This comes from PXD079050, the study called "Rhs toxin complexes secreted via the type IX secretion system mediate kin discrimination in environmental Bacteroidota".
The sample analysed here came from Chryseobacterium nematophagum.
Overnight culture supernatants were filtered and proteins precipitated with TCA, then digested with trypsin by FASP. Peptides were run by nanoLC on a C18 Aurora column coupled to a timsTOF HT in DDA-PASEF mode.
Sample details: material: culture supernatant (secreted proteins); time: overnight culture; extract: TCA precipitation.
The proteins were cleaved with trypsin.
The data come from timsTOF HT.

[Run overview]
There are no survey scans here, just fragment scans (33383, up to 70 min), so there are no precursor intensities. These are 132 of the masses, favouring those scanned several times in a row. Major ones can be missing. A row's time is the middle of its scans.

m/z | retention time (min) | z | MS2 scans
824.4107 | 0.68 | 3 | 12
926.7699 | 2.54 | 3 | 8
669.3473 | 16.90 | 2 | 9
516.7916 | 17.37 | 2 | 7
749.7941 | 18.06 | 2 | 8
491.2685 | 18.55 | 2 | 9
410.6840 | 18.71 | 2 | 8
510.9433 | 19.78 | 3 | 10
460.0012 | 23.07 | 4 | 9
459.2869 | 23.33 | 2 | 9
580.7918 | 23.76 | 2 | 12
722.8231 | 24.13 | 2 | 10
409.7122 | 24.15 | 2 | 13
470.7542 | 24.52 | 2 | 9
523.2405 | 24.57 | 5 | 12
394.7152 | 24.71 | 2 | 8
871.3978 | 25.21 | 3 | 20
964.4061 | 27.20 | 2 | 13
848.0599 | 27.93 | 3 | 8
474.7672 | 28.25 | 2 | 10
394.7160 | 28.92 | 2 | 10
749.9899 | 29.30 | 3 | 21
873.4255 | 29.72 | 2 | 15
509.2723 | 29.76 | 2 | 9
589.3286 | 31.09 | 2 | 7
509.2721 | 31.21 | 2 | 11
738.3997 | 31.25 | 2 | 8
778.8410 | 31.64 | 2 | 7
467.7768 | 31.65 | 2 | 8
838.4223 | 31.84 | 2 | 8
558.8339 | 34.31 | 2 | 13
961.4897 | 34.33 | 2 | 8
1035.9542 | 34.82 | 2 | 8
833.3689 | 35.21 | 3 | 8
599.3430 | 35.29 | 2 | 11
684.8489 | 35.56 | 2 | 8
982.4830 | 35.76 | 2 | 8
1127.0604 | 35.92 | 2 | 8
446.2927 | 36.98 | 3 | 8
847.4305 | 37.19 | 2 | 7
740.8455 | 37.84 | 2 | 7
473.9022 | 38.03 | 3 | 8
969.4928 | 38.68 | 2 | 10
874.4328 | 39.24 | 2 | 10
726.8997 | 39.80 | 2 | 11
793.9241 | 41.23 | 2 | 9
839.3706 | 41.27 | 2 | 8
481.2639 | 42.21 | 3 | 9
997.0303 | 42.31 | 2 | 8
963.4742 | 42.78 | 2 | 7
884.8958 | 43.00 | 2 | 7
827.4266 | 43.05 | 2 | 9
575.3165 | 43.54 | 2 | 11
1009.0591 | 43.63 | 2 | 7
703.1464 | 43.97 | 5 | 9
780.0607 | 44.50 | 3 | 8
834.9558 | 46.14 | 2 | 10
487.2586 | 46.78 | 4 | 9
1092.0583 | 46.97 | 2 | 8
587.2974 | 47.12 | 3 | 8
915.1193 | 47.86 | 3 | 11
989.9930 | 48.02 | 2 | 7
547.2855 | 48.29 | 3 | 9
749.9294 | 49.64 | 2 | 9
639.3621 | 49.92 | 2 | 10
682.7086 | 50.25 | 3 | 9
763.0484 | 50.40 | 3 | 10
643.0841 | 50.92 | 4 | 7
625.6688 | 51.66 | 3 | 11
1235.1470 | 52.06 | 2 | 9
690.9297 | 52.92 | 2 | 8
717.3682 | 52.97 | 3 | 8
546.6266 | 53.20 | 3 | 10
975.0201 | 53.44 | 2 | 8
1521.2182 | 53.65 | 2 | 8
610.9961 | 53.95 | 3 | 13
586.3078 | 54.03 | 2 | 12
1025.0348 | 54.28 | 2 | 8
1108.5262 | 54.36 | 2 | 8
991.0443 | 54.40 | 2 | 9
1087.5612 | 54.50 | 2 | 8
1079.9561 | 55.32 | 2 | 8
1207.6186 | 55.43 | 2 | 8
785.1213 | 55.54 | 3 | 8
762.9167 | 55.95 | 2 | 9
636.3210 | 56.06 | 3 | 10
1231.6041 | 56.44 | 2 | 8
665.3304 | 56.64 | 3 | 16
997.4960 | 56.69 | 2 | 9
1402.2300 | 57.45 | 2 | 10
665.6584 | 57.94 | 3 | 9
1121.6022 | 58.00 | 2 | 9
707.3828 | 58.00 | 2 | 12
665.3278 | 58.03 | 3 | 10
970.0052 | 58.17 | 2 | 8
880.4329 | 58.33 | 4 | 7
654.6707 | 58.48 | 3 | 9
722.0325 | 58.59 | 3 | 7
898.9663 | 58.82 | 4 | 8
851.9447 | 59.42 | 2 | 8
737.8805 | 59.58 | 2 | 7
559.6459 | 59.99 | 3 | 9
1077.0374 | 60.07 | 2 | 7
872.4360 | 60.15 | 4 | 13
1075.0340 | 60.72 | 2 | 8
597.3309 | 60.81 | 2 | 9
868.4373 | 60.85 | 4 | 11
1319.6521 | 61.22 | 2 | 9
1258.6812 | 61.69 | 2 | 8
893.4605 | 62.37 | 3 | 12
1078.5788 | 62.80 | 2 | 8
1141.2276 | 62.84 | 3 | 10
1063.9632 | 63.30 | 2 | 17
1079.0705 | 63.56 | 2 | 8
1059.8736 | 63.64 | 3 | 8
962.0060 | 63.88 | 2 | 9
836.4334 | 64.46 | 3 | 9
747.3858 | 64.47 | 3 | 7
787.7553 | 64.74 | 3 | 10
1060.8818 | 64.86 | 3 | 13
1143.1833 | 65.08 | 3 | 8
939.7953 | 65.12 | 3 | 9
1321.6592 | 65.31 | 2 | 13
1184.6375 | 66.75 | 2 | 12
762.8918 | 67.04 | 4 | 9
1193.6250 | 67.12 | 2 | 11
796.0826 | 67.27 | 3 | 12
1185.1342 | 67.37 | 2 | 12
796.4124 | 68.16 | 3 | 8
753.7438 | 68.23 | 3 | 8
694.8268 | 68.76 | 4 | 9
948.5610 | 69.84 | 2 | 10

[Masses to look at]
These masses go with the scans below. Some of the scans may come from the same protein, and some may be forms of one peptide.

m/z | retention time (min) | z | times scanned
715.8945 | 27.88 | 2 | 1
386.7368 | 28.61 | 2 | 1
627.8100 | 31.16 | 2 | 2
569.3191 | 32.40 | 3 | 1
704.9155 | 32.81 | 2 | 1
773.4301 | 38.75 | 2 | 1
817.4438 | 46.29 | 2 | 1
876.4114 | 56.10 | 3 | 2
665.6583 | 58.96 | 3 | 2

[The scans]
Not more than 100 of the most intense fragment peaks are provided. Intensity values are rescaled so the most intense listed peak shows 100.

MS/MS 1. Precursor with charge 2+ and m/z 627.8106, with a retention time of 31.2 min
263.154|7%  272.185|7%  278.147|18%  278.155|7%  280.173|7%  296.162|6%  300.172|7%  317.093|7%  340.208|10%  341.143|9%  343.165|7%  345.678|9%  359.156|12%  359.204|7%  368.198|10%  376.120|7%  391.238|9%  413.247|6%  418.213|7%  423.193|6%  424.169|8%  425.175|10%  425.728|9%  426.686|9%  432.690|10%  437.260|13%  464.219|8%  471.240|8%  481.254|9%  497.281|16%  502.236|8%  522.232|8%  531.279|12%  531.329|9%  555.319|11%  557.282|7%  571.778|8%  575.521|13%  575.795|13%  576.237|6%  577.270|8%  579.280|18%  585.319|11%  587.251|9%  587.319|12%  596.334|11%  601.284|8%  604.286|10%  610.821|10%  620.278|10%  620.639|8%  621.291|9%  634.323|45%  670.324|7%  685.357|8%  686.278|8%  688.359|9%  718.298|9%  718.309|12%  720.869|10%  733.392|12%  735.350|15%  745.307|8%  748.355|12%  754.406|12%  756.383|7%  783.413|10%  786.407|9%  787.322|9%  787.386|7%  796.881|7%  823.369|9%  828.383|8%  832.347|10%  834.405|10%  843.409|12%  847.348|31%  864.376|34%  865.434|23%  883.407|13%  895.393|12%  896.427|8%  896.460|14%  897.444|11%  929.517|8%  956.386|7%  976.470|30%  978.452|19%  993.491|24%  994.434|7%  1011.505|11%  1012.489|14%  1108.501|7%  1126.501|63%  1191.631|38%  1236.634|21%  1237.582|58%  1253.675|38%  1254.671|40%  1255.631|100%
What each peak is: 278.155 is y2; 391.238 is y3; 634.323 is y5; 733.392 is y6; 896.460 is y7; 1126.501 is y9; 359.156 is b3; 621.291 is b5; 864.376 is b7; 432.690 is b7²⁺; 1108.501 is b9; 341.143 is b3-H2O; 718.309 is b6-NH3; 847.348 is b7-NH3
Plausible peptides:
1. KDDYVNELMK - high, 99%
Protein: tRNA-(Ms[2]io[6]A)-hydroxylase (D1631_03930, A0A3M7TC54)

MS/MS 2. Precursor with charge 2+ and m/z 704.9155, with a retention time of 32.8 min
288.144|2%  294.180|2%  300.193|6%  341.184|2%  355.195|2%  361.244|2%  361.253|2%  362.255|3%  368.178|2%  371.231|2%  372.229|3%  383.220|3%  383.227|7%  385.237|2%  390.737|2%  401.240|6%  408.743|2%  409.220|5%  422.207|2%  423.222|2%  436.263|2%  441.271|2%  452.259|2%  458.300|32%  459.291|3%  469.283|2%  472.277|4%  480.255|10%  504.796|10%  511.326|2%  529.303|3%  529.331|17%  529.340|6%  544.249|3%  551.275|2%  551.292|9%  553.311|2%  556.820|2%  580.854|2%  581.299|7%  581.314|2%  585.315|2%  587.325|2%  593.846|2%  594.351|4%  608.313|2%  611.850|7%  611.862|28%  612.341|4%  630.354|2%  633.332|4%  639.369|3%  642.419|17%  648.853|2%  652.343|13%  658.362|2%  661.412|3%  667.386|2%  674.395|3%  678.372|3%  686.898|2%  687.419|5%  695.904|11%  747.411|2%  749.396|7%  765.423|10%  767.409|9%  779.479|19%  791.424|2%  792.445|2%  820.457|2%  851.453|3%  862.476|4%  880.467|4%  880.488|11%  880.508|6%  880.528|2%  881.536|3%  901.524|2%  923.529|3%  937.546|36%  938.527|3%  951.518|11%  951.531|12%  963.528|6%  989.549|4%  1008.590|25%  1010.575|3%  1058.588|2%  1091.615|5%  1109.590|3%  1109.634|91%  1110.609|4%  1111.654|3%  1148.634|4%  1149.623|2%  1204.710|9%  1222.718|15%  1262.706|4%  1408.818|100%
What each peak is: 361.244 is y3; 458.300 is y4; 529.331 is y5; 642.419 is y6; 779.479 is y7; 880.528 is y8; 937.546 is y9; 469.283 is y9²⁺; 1008.590 is y10; 504.796 is y10²⁺; 1109.634 is y11; 1222.718 is y12; 611.862 is y12²⁺; 300.193 is b3; 401.240 is b4; 472.277 is b5; 529.303 is b6; 630.354 is b7; 767.409 is b8; 880.488 is b9; 951.531 is b10; 1149.623 is b12; 1262.706 is b13; 441.271 is y4-NH3; 511.326 is y5-H2O; 1091.615 is y11-H2O; 1204.710 is y12-H2O; 383.227 is b4-H2O; 612.341 is b7-H2O; 749.396 is b8-H2O; 862.476 is b9-H2O; 923.529 is a10; 695.904 is p-H2O²⁺; 1408.818 is p; 409.220 is int(GTHL)
Plausible peptides:
1. SVITAGTHLAPTIK - high, 99%
Protein: Nucleotide sugar dehydrogenase (D1631_06875, A0A3M7TJM7)

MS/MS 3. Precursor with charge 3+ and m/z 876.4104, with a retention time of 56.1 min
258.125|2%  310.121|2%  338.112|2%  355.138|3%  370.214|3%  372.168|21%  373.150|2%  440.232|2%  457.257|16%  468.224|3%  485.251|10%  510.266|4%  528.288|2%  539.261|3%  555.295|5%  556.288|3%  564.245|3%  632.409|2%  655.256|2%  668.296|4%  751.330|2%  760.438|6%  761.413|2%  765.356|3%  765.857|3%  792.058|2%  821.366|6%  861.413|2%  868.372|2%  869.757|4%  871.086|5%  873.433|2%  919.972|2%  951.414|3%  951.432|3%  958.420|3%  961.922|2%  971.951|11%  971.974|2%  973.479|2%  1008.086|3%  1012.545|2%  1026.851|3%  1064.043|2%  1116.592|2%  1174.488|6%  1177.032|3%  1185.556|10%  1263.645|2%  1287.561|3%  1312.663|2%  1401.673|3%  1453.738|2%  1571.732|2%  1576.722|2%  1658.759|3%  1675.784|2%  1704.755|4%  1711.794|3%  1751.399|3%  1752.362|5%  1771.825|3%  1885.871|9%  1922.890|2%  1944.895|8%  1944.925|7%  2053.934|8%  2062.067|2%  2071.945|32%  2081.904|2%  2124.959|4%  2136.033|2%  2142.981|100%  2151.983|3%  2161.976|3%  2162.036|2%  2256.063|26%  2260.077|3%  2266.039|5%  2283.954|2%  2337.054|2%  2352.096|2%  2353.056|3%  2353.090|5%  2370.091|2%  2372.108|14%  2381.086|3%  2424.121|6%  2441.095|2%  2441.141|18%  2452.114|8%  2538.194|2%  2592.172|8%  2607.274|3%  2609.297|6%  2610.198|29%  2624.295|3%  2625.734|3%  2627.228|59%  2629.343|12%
What each peak is: 564.245 is y4; 821.366 is y6; 958.420 is y7; 1174.488 is y9; 765.356 is y12²⁺; 1658.759 is y13; 1771.825 is y14; 1885.871 is y15; 971.951 is y16²⁺; 2071.945 is y17; 2142.981 is y18; 2256.063 is y19; 2370.091 is y20; 1185.556 is y20²⁺; 2441.141 is y21; 258.125 is b2; 372.168 is b3; 485.251 is b4; 556.288 is b5; 1453.738 is b13; 2353.056 is b20; 1177.032 is b20²⁺; 2053.934 is y17-H2O; 2124.959 is y18-H2O; 2352.096 is y20-H2O; 2353.090 is y20-NH3; 2424.121 is y21-NH3; 355.138 is b3-NH3; 468.224 is b4-NH3; 539.261 is b5-NH3; 668.296 is b6-NH3; 457.257 is a4; 2627.228 is p; 765.857 is y12²⁺ 13C
Plausible peptides:
1. WANIAEGNLEEILTDHAWC[Carbamidomethyl]EQK - high, 99%
Protein: tRNA-(Ms[2]io[6]A)-hydroxylase (D1631_03930, A0A3M7TC54)

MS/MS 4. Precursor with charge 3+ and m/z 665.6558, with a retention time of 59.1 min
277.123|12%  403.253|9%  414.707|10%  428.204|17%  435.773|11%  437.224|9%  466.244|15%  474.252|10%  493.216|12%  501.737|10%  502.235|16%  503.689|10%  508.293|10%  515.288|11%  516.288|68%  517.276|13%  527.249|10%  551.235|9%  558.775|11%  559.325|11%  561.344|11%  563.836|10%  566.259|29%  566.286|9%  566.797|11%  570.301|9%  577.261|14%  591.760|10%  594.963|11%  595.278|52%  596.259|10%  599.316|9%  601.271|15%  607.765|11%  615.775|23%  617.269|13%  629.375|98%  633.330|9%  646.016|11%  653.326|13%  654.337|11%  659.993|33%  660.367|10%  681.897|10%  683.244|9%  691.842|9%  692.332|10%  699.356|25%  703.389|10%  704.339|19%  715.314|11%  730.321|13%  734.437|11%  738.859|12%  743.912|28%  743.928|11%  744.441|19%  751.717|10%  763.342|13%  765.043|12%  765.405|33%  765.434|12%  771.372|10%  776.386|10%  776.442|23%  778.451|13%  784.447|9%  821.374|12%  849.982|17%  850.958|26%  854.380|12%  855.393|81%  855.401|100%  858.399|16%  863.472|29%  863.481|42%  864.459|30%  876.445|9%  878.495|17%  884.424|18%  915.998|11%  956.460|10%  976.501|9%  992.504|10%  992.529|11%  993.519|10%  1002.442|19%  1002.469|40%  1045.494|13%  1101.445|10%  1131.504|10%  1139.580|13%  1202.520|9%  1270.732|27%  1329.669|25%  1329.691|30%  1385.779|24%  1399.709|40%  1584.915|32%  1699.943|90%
What each peak is: no ion series assigned
Plausible peptides: not identified
A peptide near this m/z would explain some peaks: THNLEPYFESFINNLR (3+), giving 466.244 is b4; 516.288 is y4; 629.375 is y5; 692.332 is b6; 776.442 is y6; 855.401 is b7; 863.472 is y7; 1002.469 is b8; 1131.504 is b9; 1139.580 is y9; 1399.709 is y11

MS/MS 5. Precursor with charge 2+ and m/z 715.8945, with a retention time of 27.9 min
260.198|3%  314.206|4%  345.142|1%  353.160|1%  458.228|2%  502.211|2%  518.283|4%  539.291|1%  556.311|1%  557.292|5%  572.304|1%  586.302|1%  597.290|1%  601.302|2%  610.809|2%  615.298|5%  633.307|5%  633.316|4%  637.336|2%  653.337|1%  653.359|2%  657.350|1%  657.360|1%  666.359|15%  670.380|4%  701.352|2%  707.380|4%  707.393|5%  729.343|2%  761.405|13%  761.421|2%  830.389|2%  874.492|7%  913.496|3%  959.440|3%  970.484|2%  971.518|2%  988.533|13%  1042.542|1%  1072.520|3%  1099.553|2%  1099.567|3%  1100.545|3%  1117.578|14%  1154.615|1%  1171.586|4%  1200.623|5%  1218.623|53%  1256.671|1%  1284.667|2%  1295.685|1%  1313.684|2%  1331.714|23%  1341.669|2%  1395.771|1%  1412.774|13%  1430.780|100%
What each peak is: 260.198 is y2; 518.283 is y4; 633.307 is y5; 761.405 is y6; 874.492 is y7; 988.533 is y8; 1117.578 is y9; 1218.623 is y10; 1331.714 is y11; 666.359 is y11²⁺; 314.206 is b3; 557.292 is b5; 670.380 is b6; 913.496 is b8; 1042.542 is b9; 1171.586 is b10; 586.302 is b10²⁺; 1284.667 is b11; 615.298 is y5-H2O; 971.518 is y8-NH3; 1099.567 is y9-H2O; 1100.545 is y9-NH3; 1200.623 is y10-H2O; 601.302 is y10-NH3²⁺; 1313.684 is y11-H2O; 657.350 is y11-H2O²⁺; 539.291 is b5-H2O; 653.359 is b6-NH3; 1256.671 is a11; 707.380 is p-NH3²⁺; 1430.780 is p; 345.142 is int(TEN); 458.228 is int(LTEN)
Plausible peptides:
1. VLTENIKDEELK - high, 99%
Protein: tRNA-(Ms[2]io[6]A)-hydroxylase (D1631_03930, A0A3M7TC54)

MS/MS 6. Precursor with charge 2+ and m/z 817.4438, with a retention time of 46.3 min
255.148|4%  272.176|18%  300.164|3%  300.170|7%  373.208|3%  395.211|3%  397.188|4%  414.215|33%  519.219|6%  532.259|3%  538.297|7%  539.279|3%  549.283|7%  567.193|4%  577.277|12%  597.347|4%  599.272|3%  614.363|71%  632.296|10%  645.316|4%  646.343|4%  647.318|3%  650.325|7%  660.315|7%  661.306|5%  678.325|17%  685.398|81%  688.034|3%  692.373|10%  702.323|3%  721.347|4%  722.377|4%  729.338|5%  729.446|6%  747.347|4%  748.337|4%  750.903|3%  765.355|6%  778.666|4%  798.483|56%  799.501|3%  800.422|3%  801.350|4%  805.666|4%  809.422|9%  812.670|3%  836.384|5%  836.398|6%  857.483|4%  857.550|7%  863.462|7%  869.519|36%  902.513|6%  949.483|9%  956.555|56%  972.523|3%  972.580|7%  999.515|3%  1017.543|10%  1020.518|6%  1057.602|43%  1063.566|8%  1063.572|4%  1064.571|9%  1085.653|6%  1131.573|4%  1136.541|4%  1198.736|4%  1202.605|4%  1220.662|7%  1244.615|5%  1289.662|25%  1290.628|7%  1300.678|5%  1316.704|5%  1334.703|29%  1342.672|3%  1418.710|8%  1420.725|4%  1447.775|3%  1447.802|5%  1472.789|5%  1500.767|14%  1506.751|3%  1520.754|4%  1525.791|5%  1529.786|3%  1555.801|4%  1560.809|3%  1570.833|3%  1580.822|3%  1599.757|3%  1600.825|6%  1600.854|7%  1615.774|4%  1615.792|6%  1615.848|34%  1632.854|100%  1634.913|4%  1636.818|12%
What each peak is: 614.363 is y6; 685.398 is y7; 798.483 is y8; 869.519 is y9; 956.555 is y10; 1057.602 is y11; 1220.662 is y12; 1334.703 is y13; 1447.802 is y14; 300.170 is b2; 414.215 is b3; 577.277 is b4; 678.325 is b5; 765.355 is b6; 836.398 is b7; 949.483 is b8; 1020.518 is b9; 1316.704 is y13-H2O; 397.188 is b3-NH3; 660.315 is b5-H2O; 661.306 is b5-NH3; 747.347 is b6-H2O; 748.337 is b6-NH3; 272.176 is a2; 549.283 is a4; 373.208 is int(TSAI)
Plausible peptides:
1. WINYTSAIAPAGLTR - high, 99%
Protein: DUF4402 domain-containing protein (D1632_18090, A0A3M7L9S3)

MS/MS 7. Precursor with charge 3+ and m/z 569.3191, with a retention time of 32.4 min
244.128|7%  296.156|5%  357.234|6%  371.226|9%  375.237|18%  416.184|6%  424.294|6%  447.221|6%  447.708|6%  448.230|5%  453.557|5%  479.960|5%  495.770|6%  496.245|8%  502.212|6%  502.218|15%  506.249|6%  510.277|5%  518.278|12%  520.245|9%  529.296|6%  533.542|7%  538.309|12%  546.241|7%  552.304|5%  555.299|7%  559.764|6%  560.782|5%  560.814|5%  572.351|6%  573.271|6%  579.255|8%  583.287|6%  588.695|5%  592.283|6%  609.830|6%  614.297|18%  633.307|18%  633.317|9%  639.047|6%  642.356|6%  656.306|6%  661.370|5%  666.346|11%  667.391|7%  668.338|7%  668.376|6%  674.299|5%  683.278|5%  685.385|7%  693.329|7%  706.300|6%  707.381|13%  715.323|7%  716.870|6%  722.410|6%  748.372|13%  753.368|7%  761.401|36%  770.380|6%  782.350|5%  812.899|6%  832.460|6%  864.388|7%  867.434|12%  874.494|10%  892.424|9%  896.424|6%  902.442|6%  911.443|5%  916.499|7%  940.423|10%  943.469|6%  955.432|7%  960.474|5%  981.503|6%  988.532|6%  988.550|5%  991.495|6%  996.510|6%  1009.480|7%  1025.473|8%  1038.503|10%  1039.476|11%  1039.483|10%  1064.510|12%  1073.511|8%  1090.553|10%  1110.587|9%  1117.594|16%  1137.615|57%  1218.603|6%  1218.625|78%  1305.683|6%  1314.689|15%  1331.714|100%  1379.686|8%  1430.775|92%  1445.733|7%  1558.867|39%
Compared with scan 5, the neutral mass is about 275.16 Da heavier. The peaks in common include that scan's y5, y6, y7, y8, y9, y10, y11 and y11²⁺. Moved by the same mass: scan 5's b5 to 832.460 (b7 here).
What each peak is: 518.278 is y4; 633.307 is y5; 761.401 is y6; 874.494 is y7; 988.532 is y8; 1117.594 is y9; 1218.625 is y10; 1331.714 is y11; 666.346 is y11²⁺; 1430.775 is y12; 1558.867 is y13; 375.237 is b3; 832.460 is b7; 371.226 is y3-H2O; 1314.689 is y11-NH3; 707.381 is y12-NH3²⁺; 357.234 is b3-H2O; 572.351 is b5-NH3; 244.128 is int(KD); 502.212 is int(KDEE)
Plausible peptides:
1. FKVLTENIKDEELK - high, 99%
Protein: tRNA-(Ms[2]io[6]A)-hydroxylase (D1631_03930, A0A3M7TC54)

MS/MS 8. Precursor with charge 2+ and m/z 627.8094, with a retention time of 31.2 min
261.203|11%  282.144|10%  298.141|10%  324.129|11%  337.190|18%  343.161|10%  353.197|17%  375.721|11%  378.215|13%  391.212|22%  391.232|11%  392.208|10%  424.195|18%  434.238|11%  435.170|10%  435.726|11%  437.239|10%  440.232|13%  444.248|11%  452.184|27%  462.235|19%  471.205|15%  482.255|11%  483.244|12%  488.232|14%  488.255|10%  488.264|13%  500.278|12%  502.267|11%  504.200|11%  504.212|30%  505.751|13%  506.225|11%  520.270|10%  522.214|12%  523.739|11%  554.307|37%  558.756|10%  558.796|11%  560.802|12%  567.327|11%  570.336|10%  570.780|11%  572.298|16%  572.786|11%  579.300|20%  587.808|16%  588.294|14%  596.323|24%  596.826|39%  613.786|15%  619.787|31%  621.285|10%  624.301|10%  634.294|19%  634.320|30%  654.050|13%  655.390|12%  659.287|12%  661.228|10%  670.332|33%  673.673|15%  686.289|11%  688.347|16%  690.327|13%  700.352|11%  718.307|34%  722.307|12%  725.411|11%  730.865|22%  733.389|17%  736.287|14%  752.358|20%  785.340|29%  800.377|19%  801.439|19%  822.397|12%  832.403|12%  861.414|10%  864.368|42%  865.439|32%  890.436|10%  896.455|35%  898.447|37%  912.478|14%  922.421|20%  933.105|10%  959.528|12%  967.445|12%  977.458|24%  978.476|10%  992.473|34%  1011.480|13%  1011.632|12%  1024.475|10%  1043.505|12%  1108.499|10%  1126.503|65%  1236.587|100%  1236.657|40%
Same precursor as scan 1 and at about the same time. Shared peaks include scan 1's b5, b7, b9, y3, y5, y6, y7 and y9.
What each peak is: 391.232 is y3; 520.270 is y4; 634.320 is y5; 733.389 is y6; 896.455 is y7; 1011.480 is y8; 1126.503 is y9; 522.214 is b4; 621.285 is b5; 864.368 is b7; 977.458 is b8; 1108.499 is b9; 502.267 is y4-H2O; 504.212 is b4-H2O; 718.307 is b6-NH3; 343.161 is int(VNE); 506.225 is int(YVNE)
Plausible peptides:
1. KDDYVNELMK - high, 99%
Protein: tRNA-(Ms[2]io[6]A)-hydroxylase (D1631_03930, A0A3M7TC54)

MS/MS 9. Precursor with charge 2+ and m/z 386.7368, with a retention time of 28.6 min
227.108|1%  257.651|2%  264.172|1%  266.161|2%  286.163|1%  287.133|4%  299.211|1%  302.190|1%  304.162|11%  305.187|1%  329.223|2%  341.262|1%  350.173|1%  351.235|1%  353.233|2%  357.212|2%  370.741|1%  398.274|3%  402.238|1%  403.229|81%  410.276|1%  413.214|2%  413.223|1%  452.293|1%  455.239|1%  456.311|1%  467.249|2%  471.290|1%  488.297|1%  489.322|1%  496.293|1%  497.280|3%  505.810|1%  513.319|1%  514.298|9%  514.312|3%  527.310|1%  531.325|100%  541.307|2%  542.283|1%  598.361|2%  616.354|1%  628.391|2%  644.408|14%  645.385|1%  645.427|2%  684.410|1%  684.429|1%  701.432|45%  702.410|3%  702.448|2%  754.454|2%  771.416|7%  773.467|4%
What each peak is: no ion series assigned
Plausible peptides: no confident match

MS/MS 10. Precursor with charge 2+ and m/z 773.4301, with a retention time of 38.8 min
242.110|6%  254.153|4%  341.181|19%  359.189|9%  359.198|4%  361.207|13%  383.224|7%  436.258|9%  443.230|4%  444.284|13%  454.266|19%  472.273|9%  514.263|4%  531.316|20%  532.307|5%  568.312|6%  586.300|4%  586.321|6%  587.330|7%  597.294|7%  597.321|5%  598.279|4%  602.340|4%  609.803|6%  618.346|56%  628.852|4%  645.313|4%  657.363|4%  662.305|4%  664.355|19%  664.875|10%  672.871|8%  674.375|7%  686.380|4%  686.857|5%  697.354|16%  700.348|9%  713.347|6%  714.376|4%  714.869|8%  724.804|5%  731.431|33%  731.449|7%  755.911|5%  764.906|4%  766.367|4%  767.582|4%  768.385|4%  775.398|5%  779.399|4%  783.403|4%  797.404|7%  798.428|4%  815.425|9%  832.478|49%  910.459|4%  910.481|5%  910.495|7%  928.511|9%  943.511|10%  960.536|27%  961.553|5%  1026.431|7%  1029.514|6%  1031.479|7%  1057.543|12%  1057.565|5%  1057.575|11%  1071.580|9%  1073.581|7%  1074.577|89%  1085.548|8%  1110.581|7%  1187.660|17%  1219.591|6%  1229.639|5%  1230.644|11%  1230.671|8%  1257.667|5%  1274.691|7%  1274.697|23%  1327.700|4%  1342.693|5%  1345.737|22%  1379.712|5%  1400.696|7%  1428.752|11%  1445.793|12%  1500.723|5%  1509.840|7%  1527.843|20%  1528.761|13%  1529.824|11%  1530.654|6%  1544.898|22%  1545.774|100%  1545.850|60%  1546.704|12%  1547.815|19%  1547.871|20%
What each peak is: 361.207 is y3; 531.316 is y5; 618.346 is y6; 731.431 is y7; 832.478 is y8; 960.536 is y9; 1074.577 is y10; 1187.660 is y11; 1274.697 is y12; 1345.737 is y13; 359.189 is b4; 472.273 is b5; 586.321 is b6; 714.376 is b7; 815.425 is b8; 928.511 is b9; 943.511 is y9-NH3; 1057.543 is y10-NH3; 1257.667 is y12-NH3; 628.852 is y12-H2O²⁺; 664.355 is y13-H2O²⁺; 1428.752 is y14-H2O; 254.153 is b3-H2O; 341.181 is b4-H2O; 454.266 is b5-H2O; 568.312 is b6-H2O; 697.354 is b7-NH3; 797.404 is b8-H2O; 910.495 is b9-H2O; 444.284 is a5; 686.380 is a7; 764.906 is p-NH3²⁺; 1545.850 is p
Plausible peptides:
1. VTASINQTISGIDVK - high, 99%
Protein: DUF4402 domain-containing protein (D1632_18090, A0A3M7L9S3)

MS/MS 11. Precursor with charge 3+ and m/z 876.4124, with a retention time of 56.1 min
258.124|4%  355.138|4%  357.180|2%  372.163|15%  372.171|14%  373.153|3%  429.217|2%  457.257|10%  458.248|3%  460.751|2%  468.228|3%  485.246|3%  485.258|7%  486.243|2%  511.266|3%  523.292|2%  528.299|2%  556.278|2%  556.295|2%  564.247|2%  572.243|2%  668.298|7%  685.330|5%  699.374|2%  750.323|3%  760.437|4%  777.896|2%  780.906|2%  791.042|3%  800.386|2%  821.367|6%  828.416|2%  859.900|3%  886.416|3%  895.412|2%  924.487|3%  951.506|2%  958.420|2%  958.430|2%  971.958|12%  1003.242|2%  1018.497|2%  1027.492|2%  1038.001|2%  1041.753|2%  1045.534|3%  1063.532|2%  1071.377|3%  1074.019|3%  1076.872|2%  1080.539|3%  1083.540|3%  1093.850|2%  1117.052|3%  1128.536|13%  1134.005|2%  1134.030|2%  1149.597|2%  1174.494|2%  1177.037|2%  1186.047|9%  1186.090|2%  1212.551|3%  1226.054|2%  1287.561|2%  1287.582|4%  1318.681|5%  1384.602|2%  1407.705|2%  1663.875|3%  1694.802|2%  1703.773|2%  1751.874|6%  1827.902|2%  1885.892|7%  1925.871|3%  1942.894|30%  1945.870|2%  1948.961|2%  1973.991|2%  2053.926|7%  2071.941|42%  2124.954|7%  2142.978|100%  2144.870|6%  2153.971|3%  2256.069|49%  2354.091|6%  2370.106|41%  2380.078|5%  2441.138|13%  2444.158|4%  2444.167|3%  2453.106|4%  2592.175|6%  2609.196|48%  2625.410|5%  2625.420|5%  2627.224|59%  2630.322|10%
The same precursor as scan 3 and at about the same time. Shared peaks include that scan's y9, y15, y16²⁺, y17, y18, y19, y20 and y21.
What each peak is: 564.247 is y4; 750.323 is y5; 821.367 is y6; 958.420 is y7; 1174.494 is y9; 1287.582 is y10; 886.416 is y14²⁺; 1885.892 is y15; 1942.894 is y16; 971.958 is y16²⁺; 2071.941 is y17; 2142.978 is y18; 2256.069 is y19; 1128.536 is y19²⁺; 2370.106 is y20; 2441.138 is y21; 258.124 is b2; 372.163 is b3; 485.246 is b4; 556.295 is b5; 685.330 is b6; 1177.037 is b20²⁺; 1925.871 is y16-NH3; 2053.926 is y17-H2O; 2124.954 is y18-H2O; 1212.551 is y21-NH3²⁺; 355.138 is b3-NH3; 468.228 is b4-NH3; 668.298 is b6-NH3; 895.412 is b16-NH3²⁺; 457.257 is a4; 2627.224 is p; 357.180 is int(NLE); 485.258 is int(LEEI)
Plausible peptides:
1. WANIAEGNLEEILTDHAWC[Carbamidomethyl]EQK - high, 99%
Protein: tRNA-(Ms[2]io[6]A)-hydroxylase (D1631_03930, A0A3M7TC54)

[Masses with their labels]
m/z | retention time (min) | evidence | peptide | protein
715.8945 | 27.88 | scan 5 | VLTENIKDEELK | tRNA-(Ms[2]io[6]A)-hydroxylase (A0A3M7TC54)
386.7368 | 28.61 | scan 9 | unlabelled | -
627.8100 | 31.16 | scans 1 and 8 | KDDYVNELMK | tRNA-(Ms[2]io[6]A)-hydroxylase (A0A3M7TC54)
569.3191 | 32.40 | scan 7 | FKVLTENIKDEELK | tRNA-(Ms[2]io[6]A)-hydroxylase (A0A3M7TC54)
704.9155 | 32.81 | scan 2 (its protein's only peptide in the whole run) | SVITAGTHLAPTIK | Nucleotide sugar dehydrogenase (A0A3M7TJM7) (rests on one peptide)
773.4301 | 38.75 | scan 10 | VTASINQTISGIDVK | DUF4402 domain-containing protein (A0A3M7L9S3)
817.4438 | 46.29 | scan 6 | WINYTSAIAPAGLTR | DUF4402 domain-containing protein (A0A3M7L9S3)
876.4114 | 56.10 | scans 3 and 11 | WANIAEGNLEEILTDHAWC[Carbamidomethyl]EQK | tRNA-(Ms[2]io[6]A)-hydroxylase (A0A3M7TC54)
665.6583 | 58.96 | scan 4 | unlabelled | -

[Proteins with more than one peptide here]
- Scans 1, 3, 5, 7, 8 and 11: 4 peptides of tRNA-(Ms[2]io[6]A)-hydroxylase (D1631_03930, A0A3M7TC54). These scans cover residues 12-33, 85-94 and 123-136 of its 192 residues.
- Scans 6 and 10: 2 peptides of DUF4402 domain-containing protein (D1632_18090, A0A3M7L9S3). These scans cover residues 71-85 and 87-101 of its 178 residues.